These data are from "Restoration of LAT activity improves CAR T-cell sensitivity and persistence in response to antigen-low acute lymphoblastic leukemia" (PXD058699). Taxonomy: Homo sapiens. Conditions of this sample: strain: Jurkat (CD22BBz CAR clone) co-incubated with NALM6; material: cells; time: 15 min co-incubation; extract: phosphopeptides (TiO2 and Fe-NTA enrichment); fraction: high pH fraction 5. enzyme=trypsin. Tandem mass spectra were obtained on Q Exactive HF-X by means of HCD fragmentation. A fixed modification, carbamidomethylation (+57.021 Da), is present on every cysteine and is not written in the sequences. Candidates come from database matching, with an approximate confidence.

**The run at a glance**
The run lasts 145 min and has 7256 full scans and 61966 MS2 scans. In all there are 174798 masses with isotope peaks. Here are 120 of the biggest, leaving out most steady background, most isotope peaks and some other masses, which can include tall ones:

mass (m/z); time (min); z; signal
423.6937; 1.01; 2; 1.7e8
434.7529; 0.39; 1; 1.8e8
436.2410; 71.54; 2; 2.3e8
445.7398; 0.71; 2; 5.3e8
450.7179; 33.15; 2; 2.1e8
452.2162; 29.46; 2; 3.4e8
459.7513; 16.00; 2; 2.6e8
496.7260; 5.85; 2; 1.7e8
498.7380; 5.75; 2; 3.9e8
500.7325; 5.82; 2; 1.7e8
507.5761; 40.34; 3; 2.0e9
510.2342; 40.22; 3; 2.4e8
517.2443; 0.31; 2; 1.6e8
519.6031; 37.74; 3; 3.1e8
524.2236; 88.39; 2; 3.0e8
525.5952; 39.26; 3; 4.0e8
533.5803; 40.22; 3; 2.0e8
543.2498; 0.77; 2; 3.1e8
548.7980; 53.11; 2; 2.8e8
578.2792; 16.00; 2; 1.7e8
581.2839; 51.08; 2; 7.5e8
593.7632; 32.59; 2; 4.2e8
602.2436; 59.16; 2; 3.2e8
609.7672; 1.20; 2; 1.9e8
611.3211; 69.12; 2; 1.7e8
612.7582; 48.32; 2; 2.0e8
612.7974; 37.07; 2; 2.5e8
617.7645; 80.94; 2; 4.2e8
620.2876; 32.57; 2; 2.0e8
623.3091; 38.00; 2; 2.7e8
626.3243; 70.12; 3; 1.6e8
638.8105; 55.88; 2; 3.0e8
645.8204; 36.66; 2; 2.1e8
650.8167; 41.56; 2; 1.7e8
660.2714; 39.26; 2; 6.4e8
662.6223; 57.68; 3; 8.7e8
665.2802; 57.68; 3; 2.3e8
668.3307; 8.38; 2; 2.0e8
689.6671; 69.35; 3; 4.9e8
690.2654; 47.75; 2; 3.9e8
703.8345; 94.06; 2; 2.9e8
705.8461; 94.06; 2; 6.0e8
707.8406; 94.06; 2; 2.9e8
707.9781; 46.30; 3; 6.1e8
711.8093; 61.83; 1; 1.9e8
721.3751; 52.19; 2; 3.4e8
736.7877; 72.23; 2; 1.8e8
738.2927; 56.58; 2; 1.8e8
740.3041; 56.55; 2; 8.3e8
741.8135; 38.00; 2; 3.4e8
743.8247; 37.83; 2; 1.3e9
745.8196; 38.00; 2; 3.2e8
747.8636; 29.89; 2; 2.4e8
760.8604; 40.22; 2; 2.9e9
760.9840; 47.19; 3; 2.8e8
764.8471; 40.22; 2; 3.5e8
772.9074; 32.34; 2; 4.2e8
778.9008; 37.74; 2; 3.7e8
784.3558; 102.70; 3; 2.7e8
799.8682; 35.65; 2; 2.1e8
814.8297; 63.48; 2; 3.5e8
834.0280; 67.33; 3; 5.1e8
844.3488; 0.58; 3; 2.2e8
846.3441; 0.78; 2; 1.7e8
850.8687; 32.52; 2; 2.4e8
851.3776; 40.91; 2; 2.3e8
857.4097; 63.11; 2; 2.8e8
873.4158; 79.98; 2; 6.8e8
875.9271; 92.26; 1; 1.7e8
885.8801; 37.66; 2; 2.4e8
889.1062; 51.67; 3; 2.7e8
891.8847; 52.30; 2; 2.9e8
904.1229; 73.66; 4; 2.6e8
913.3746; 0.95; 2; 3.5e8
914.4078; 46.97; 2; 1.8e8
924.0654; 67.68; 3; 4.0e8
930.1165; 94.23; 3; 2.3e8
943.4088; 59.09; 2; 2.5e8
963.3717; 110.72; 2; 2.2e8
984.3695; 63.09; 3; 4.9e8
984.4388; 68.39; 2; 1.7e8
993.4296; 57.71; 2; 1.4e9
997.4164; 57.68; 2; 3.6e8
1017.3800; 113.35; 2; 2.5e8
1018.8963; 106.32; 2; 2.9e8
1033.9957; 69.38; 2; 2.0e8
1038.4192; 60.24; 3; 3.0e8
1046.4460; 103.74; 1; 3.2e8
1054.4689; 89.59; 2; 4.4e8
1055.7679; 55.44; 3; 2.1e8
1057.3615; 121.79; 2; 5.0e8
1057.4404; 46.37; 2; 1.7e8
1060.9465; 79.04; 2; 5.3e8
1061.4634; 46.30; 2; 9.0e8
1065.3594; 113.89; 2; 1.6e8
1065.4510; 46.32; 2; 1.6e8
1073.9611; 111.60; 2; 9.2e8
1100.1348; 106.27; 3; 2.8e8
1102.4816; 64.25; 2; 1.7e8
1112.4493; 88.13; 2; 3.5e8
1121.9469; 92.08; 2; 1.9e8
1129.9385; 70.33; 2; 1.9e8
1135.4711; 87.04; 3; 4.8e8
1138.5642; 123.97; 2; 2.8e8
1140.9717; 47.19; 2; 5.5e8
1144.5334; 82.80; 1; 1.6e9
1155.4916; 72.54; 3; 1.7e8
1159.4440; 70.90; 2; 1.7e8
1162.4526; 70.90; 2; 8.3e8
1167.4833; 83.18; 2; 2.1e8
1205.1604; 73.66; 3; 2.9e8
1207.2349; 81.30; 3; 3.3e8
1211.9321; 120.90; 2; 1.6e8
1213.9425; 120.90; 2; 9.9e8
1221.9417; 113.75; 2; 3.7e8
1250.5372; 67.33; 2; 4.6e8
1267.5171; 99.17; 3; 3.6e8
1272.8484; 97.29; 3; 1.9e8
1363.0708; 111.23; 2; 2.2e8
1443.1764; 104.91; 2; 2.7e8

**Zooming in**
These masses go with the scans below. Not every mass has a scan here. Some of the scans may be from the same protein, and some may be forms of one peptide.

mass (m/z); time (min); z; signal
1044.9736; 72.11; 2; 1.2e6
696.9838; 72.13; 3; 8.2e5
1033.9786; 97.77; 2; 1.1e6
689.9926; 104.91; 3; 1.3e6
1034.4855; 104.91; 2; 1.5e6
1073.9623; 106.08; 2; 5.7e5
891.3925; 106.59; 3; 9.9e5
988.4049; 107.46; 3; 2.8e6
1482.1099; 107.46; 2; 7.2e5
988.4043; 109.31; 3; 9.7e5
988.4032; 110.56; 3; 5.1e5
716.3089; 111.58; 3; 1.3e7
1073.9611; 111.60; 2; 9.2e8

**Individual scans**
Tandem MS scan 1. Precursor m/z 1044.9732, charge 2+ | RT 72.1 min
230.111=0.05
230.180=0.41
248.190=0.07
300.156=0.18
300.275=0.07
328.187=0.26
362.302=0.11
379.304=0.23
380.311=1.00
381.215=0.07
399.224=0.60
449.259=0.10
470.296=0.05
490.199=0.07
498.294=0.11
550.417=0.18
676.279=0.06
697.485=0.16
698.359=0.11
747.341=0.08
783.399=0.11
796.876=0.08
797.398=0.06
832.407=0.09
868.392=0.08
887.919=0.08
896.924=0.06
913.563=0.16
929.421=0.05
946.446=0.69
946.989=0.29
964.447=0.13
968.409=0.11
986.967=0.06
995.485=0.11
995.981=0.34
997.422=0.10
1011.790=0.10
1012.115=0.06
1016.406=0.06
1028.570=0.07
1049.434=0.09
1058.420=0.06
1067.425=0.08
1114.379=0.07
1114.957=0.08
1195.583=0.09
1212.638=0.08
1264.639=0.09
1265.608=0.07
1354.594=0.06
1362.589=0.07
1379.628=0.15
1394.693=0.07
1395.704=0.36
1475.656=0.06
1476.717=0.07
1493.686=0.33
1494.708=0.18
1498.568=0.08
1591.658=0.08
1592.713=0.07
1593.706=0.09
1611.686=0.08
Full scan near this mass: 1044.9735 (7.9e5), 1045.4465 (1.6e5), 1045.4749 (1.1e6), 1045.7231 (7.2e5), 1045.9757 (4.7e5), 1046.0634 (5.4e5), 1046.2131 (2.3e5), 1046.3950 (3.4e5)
Assignment: VVEAVNS(+79.97)DS(+79.97)DSEFGIPK(+4.03)K(+4.03) (confidence 0.99)
From: DNA topoisomerase 2-beta (TOP2B, Q02880)
Ions assigned:
y3: 380.311
y17-H3PO4++: 946.446
b4: 399.224
internal PK(+4.03): 230.180
parent-H3PO4++: 995.981
y13-H3PO4: 1493.686
b3: 328.187
internal VEA: 300.156
y5: 550.417
y6: 697.485
y8: 913.563
y12-H3PO4: 1379.628
y3-H2O: 362.302
b5: 498.294
y10: 1195.583
y14-H3PO4++: 796.876
y13-H3PO4++: 747.341
y11-H3PO4: 1212.638
b14-H3PO4: 1498.568
y13: 1591.658
b4-H2O: 381.215
y16-H3PO4++: 896.924
a5: 470.296

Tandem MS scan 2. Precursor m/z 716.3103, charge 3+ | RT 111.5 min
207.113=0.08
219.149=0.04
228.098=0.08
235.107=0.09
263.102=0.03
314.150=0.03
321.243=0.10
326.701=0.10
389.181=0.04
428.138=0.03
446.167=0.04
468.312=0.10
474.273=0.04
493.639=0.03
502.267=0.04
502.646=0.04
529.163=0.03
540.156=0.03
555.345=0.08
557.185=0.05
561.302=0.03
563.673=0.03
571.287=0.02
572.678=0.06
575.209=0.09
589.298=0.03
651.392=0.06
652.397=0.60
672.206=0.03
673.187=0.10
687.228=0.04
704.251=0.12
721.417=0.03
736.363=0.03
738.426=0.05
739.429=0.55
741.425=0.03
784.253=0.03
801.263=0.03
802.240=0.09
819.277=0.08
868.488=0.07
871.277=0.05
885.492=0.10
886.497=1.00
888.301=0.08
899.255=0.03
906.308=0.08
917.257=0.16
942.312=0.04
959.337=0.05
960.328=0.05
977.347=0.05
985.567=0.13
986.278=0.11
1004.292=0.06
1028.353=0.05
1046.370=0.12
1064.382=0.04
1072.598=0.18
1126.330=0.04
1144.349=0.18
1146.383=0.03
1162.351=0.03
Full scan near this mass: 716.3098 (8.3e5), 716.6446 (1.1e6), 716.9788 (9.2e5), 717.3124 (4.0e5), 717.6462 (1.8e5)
Assignment: FDS(+79.97)NEEDSASVFSPSFGLK(+4.03) (confidence 0.99)
From: DNA topoisomerase 2-beta (TOP2B, Q02880)
Ions assigned:
y8: 886.497
y6: 652.397
y7: 739.429
y10: 1072.598
b10-H2O: 1144.349
b7: 917.257
y9: 985.567
b6-H3PO4: 704.251
b8-H2O: 986.278
y6++: 326.701
b5: 673.187
y3: 321.243
y4: 468.312
a2: 235.107
b5-H3PO4: 575.209
b8-H3PO4: 906.308
b7-H3PO4: 819.277
y5: 555.345
y8-H2O: 868.488
b8: 1004.292
b9-H3PO4: 977.347
internal PSFGL: 502.267
b4-H3PO4: 446.167
internal PSFG: 389.181
b10-H3PO4: 1064.382
b2: 263.102
y7-H2O: 721.417
b10: 1162.351

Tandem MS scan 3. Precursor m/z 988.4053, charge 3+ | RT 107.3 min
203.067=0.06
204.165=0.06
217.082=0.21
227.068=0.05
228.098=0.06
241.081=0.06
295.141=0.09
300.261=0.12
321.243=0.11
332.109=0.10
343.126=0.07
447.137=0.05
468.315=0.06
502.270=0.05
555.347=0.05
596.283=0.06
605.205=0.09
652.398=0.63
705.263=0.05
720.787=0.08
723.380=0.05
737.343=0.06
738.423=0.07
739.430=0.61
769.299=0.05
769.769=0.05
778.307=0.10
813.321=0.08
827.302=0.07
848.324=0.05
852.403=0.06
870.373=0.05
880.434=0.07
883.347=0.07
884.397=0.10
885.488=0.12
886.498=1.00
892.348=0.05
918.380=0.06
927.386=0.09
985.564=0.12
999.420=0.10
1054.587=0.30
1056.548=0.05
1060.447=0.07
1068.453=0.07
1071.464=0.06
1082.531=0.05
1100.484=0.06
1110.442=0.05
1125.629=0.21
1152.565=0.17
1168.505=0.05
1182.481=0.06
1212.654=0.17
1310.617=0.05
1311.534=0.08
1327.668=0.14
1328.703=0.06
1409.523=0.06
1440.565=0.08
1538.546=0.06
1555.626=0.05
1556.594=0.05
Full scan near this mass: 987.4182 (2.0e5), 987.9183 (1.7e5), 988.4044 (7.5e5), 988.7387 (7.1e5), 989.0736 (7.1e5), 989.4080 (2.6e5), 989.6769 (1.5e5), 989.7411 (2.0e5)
Relative to scan 2, the neutral mass is about 816.28 Da heavier. The peaks in common include scan 2's y3, y4, y5, y6, y7, y8 and y9.
Assignment: SEDDSAK(+4.03)FDS(+79.97)NEEDSAS(+79.97)VFSPSFGLK(+4.03) (confidence 0.99)
From: DNA topoisomerase 2-beta (TOP2B, Q02880)
Ions assigned:
y8: 886.498
y6: 652.398
y7: 739.430
y10-H3PO4: 1054.587
b2: 217.082
y11-H3PO4: 1125.629
y10: 1152.565
y12-H3PO4: 1212.654
y9: 985.564
y3: 321.243
b9: 999.420
b8: 884.397
b14-H3PO4++: 778.307
b3: 332.109
b6: 605.205
b13-H3PO4++: 720.787
b12-H3PO4: 1311.534
b13-H3PO4: 1440.565
b10-H3PO4: 1068.453
b11-H3PO4: 1182.481
internal AK(+4.03): 204.165
b13: 1538.546
internal DS: 203.067
y4: 468.315
b4: 447.137
y5: 555.347
b12++: 705.263
internal PSFGL: 502.270
b13++: 769.769

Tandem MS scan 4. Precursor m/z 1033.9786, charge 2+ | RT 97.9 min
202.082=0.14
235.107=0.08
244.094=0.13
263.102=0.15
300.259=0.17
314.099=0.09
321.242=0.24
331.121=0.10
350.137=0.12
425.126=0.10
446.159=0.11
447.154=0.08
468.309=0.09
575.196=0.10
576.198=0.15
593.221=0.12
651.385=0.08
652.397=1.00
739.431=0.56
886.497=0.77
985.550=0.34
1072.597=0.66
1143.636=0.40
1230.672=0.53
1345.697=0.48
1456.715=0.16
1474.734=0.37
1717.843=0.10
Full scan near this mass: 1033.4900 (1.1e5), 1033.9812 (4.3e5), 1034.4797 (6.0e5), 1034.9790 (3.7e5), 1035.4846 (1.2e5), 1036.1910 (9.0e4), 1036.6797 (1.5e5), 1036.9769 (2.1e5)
Against scan 2, this peptide measures about 79.97 Da lighter. Shared peaks include scan 2's b2, y3, y4, y6, y7, y8, y9 and y10. Shifted by that mass: scan 2's b5 to 593.221.
Assignment: FDSNEEDSASVFSPSFGLK(+4.03) (confidence 0.99)
From: DNA topoisomerase 2-beta (TOP2B, Q02880)
Ions assigned:
y6: 652.397
y8: 886.497
y10: 1072.597
y7: 739.431
y12: 1230.672
y13: 1345.697
y11: 1143.636
y14: 1474.734
y9: 985.550
y3: 321.242
y14-H2O: 1456.715
b2: 263.102
b5-NH3: 576.198
internal SN: 202.082
internal NE: 244.094
b3: 350.137
b5: 593.221
y16: 1717.843
y4: 468.309
a2: 235.107
b4-NH3: 447.154

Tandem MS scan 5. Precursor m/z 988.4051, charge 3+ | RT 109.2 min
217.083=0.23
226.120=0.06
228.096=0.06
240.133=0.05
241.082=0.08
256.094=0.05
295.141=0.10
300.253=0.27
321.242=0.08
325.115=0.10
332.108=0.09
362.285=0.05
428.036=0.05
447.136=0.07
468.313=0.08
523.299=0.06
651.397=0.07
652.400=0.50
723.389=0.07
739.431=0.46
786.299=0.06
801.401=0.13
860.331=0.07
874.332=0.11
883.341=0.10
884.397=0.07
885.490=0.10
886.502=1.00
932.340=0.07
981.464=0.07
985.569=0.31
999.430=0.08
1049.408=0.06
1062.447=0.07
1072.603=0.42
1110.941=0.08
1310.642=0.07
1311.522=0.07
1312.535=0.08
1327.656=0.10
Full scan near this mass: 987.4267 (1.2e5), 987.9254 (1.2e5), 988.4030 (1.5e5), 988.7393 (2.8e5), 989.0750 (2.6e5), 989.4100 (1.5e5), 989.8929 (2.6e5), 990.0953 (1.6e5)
Same precursor as scan 3, but 2 min later. A modification may sit on another residue here, which would move the fragments between the two sites. The peaks in common include scan 3's b8, b9, y3, y4, y6, y7, y8 and y9.
Assignment: SEDDSAK(+4.03)FDS(+79.97)NEEDS(+79.97)ASVFSPSFGLK(+4.03) (confidence 0.95)
From: DNA topoisomerase 2-beta (TOP2B, Q02880)
Ions assigned:
y8: 886.502
y6: 652.400
y7: 739.431
y10: 1072.603
y9: 985.569
b2: 217.083
b3: 332.108
y3: 321.242
y4: 468.313
b9: 999.430
b12-H3PO4 M+1: 1312.535
b8: 884.397
b12-H3PO4: 1311.522
b4: 447.136
y12: 1310.642

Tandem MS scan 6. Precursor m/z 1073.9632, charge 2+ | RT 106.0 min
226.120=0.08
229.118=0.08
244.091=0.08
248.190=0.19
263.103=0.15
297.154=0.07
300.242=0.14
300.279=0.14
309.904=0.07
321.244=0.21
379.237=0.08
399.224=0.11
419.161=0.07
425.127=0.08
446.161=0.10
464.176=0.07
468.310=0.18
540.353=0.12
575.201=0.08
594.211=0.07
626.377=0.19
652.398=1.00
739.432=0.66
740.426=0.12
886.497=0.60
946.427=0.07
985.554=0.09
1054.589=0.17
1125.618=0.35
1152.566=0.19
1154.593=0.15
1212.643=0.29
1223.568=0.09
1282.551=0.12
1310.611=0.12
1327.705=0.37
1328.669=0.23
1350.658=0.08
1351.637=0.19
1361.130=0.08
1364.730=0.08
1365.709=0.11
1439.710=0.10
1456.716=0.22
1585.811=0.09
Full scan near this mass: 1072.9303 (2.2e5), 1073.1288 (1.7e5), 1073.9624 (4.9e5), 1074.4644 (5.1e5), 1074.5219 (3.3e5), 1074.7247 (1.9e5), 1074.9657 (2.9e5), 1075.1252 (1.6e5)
The same neutral mass as scan 2, at another charge, but 5 min earlier. A modification may sit on another residue here, which would move the fragments between the two sites. Recurring here: scan 2's b2, y3, y4, y6, y7, y8 and y9.
Assignment: FDSNEEDSAS(+79.97)VFSPSFGLK(+4.03) (confidence 0.98)
From: DNA topoisomerase 2-beta (TOP2B, Q02880)
Ions assigned:
y6: 652.398
y7: 739.432
y8: 886.497
y13-H3PO4: 1327.705
y11-H3PO4: 1125.618
y12-H3PO4: 1212.643
y14-H3PO4: 1456.716
y3: 321.244
y10: 1152.566
y4: 468.310
y10-H3PO4: 1054.589
b2: 263.103
y12: 1310.611
b4-H2O: 446.161
y9: 985.554
internal NE: 244.091
b5-H2O: 575.201
b4: 464.176

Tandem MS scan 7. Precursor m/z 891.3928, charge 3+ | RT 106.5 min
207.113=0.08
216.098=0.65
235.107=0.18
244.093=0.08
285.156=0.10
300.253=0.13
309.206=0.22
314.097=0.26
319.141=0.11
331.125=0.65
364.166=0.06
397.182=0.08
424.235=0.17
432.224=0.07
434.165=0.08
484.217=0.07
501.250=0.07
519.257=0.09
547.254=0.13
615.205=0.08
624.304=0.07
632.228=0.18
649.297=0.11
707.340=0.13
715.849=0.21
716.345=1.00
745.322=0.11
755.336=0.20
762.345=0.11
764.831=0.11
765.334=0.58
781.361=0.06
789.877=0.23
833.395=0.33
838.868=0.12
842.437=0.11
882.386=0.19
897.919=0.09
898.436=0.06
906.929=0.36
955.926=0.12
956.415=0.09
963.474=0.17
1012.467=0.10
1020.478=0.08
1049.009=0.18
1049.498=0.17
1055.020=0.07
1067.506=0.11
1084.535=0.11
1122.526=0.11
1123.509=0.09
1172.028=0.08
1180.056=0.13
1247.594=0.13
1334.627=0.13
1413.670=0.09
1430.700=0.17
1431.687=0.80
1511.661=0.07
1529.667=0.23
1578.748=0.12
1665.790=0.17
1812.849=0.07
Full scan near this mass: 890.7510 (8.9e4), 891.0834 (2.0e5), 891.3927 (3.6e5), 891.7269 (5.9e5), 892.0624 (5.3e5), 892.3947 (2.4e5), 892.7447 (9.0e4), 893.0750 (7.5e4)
Assignment: SQDFGNLFSFPSYS(+79.97)QK(+4.03)SEDDSAK(+4.03) (confidence 0.90) or SQDFGNLFSFPSYSQK(+4.03)S(+79.97)EDDSAK(+4.03) (confidence 0.10)
From: DNA topoisomerase 2-beta (TOP2B, Q02880)
Ions assigned under the best match:
y13-H3PO4++: 716.345
y13-H3PO4: 1431.687
b2: 216.098
b3: 331.125
y13++: 765.334
y16-H3PO4++: 906.929
y15-H3PO4++: 833.395
b3-NH3: 314.097
y14-H3PO4++: 789.877
y13: 1529.667
y3: 309.206
y7: 755.336
y15++: 882.386
b6-NH3: 632.228
internal FS: 235.107
y19-H3PO4++: 1049.009
y4: 424.235
y17-H3PO4++: 963.474
y15-H3PO4: 1665.790
y12-H3PO4: 1334.627
y11-H3PO4: 1247.594
y21-H3PO4++: 1180.056
y14++: 838.868
y16++: 955.926
y14-H3PO4: 1578.748
internal FGN: 319.141
b7-NH3: 745.322
b7: 762.345
y10-H3PO4: 1084.535
y20-H3PO4++: 1122.526
internal GNL: 285.156
y17++: 1012.467
internal FS-CO: 207.113
internal DFGN: 434.165
internal QD: 244.093
internal FGNL: 432.224
y11-H3PO4++: 624.304
y13-H2O: 1511.661
y16-H3PO4: 1812.849

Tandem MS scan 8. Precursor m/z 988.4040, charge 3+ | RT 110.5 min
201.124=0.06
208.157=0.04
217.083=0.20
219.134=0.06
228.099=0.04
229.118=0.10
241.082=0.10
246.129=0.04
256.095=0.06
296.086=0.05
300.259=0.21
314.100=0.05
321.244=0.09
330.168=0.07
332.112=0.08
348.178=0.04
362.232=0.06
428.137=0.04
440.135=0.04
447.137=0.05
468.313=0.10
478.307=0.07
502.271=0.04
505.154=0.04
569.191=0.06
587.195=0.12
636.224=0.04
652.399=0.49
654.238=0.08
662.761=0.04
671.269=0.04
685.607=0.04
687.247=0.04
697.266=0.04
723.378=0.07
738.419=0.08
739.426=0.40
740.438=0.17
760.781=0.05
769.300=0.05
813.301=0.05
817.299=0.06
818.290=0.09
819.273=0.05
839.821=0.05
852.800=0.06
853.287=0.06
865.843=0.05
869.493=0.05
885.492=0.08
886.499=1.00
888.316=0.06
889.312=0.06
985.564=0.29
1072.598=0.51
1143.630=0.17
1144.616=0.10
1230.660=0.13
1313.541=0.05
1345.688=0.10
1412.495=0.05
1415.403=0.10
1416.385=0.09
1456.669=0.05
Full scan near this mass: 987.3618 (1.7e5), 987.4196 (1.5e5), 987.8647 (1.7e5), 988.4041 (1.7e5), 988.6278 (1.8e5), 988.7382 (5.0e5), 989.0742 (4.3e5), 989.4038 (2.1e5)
The same precursor as scan 5. A modification may sit on another residue here, which would move the fragments between the two sites. The peaks in common include that scan's b4, y3, y4, y6, y7, y8, y9 and y10.
Assignment: SEDDS(+79.97)AK(+4.03)FDS(+79.97)NEEDSASVFSPSFGLK(+4.03) (confidence 0.99)
From: DNA topoisomerase 2-beta (TOP2B, Q02880)
Ions assigned:
y8: 886.499
y10: 1072.598
y6: 652.399
y7: 739.426
y9: 985.564
b2: 217.083
y11: 1143.630
y12: 1230.660
b6-H3PO4: 587.195
y13: 1345.688
y4: 468.313
y3: 321.244
b14-H3PO4++: 818.290
b3: 332.112
b7: 817.299
b13-H3PO4++: 760.781
b4: 447.137
b3-H2O: 314.100

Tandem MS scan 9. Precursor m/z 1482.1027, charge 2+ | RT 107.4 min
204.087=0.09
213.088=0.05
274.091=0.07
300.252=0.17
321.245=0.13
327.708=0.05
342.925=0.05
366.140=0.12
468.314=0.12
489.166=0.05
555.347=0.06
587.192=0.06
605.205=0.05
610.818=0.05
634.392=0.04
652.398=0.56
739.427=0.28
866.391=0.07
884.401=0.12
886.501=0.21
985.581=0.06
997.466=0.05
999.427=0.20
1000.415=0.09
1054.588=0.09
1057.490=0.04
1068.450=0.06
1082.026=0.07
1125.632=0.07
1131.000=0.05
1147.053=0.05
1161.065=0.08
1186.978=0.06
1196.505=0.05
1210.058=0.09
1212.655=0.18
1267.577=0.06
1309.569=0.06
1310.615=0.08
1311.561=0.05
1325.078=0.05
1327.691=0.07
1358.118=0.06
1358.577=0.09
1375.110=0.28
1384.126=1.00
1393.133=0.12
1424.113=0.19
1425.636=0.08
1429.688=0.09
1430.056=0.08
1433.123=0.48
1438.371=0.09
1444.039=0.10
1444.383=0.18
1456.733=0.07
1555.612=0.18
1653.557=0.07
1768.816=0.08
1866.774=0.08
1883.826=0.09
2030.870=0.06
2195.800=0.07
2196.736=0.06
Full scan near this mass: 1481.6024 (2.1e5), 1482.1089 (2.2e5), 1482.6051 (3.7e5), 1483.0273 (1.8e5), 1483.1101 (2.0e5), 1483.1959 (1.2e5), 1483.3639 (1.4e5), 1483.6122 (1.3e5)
Same neutral mass as scan 8, at another charge, but 3 min earlier. A modification may sit on another residue here, which would move the fragments between the two sites. Shared peaks include scan 8's y3, y4, y6, y7, y8 and y9.
Assignment: SEDDSAK(+4.03)FDS(+79.97)NEEDSAS(+79.97)VFSPSFGLK(+4.03) (confidence 0.95)
From: DNA topoisomerase 2-beta (TOP2B, Q02880)
Ions assigned:
y6: 652.398
parent-H3PO4++: 1433.123
y7: 739.427
y8: 886.501
b9: 999.427
y12-H3PO4: 1212.655
b14-H3PO4: 1555.612
y3: 321.245
y4: 468.314
b8: 884.401
y10-H3PO4: 1054.588
y22-H3PO4++: 1210.058
y25-NH3++: 1430.056
y12: 1310.615
y17-H3PO4: 1866.774
y13: 1425.636
b14: 1653.557
y11-H3PO4: 1125.632
y14-H3PO4: 1456.733
y13-H3PO4: 1327.691
b8-H2O: 866.391
b10-H3PO4: 1068.450
y5: 555.347
b6-H2O: 587.192
y23-H3PO4++: 1267.577
y9: 985.581
y20-H3PO4++: 1131.000
b6: 605.205
y24-H3PO4++: 1325.078
y6-H2O: 634.392

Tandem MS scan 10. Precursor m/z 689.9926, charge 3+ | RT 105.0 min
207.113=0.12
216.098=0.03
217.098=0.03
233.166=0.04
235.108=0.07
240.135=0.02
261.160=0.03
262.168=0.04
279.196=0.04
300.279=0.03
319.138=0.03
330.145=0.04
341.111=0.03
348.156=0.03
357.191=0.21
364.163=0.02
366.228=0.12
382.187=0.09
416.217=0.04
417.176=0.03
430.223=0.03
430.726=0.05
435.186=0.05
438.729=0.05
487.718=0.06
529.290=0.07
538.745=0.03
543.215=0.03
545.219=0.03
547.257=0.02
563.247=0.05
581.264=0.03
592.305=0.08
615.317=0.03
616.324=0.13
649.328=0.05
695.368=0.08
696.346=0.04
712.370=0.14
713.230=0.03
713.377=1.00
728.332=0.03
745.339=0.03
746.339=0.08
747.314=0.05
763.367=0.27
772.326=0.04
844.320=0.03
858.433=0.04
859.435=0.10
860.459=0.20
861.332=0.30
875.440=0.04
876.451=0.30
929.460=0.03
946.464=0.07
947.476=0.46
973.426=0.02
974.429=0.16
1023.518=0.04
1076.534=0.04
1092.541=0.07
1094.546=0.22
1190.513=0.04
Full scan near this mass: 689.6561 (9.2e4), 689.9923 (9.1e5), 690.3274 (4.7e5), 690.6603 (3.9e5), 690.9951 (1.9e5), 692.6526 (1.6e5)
Assignment: K(+4.03)S(+79.97)QDFGNLFSFPSYSQK(+4.03) (confidence 0.99)
From: DNA topoisomerase 2-beta (TOP2B, Q02880)
Ions assigned:
y6: 713.377
y8: 947.476
b8-H3PO4: 876.451
b7-H3PO4: 763.367
y9: 1094.546
y6++: 357.191
b8: 974.429
y5: 616.324
y3: 366.228
internal FS-CO: 207.113
b7-H3PO4++: 382.187
b5-H3PO4: 592.305
y6-H2O: 695.368
y4: 529.290
internal FS: 235.108
b8++: 487.718
b6-H3PO4: 649.328
internal PSYSQ: 563.247
internal PSYS: 435.186
b8-H3PO4++: 438.729
y7++: 430.726
y9-H2O: 1076.534
b9-H3PO4: 1023.518
b10-H2O: 1190.513
y6-NH3: 696.346
internal PSY-H2O: 330.145
y2-NH3: 262.168
internal LF-CO: 233.166
y2: 279.196
internal FGN: 319.138
internal FS-H2O: 217.098
internal SQ: 216.098
internal PSY: 348.156
b7-NH3: 844.320
y8-H2O: 929.460
b4: 543.215
internal LF: 261.160

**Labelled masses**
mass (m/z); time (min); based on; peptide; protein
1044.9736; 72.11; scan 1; VVEAVNS(+79.97)DS(+79.97)DSEFGIPK(+4.03)K(+4.03); TOP2B
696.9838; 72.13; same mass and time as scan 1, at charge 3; VVEAVNS(+79.97)DS(+79.97)DSEFGIPK(+4.03)K(+4.03); TOP2B
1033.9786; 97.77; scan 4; FDSNEEDSASVFSPSFGLK(+4.03); TOP2B
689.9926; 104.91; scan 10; K(+4.03)S(+79.97)QDFGNLFSFPSYSQK(+4.03); TOP2B
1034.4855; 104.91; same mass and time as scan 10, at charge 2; K(+4.03)S(+79.97)QDFGNLFSFPSYSQK(+4.03); TOP2B
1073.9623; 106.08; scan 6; FDSNEEDSAS(+79.97)VFSPSFGLK(+4.03); TOP2B
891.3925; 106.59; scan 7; SQDFGNLFSFPSYS(+79.97)QK(+4.03)SEDDSAK(+4.03) (site uncertain); TOP2B
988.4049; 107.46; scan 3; SEDDSAK(+4.03)FDS(+79.97)NEEDSAS(+79.97)VFSPSFGLK(+4.03); TOP2B
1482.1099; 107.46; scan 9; SEDDSAK(+4.03)FDS(+79.97)NEEDSAS(+79.97)VFSPSFGLK(+4.03); TOP2B
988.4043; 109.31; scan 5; SEDDSAK(+4.03)FDS(+79.97)NEEDS(+79.97)ASVFSPSFGLK(+4.03); TOP2B
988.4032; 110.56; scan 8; SEDDS(+79.97)AK(+4.03)FDS(+79.97)NEEDSASVFSPSFGLK(+4.03); TOP2B
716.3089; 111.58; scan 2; FDS(+79.97)NEEDSASVFSPSFGLK(+4.03); TOP2B
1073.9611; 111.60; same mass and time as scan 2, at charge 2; FDS(+79.97)NEEDSASVFSPSFGLK(+4.03); TOP2B

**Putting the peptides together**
- Scans 1, 2, 3, 4, 5, 6, 7, 8, 9 and 10: 5 peptides of DNA topoisomerase 2-beta (TOP2B, Q02880). These scans cover residues 1440-1482 and 1516-1533 of its 1626 residues.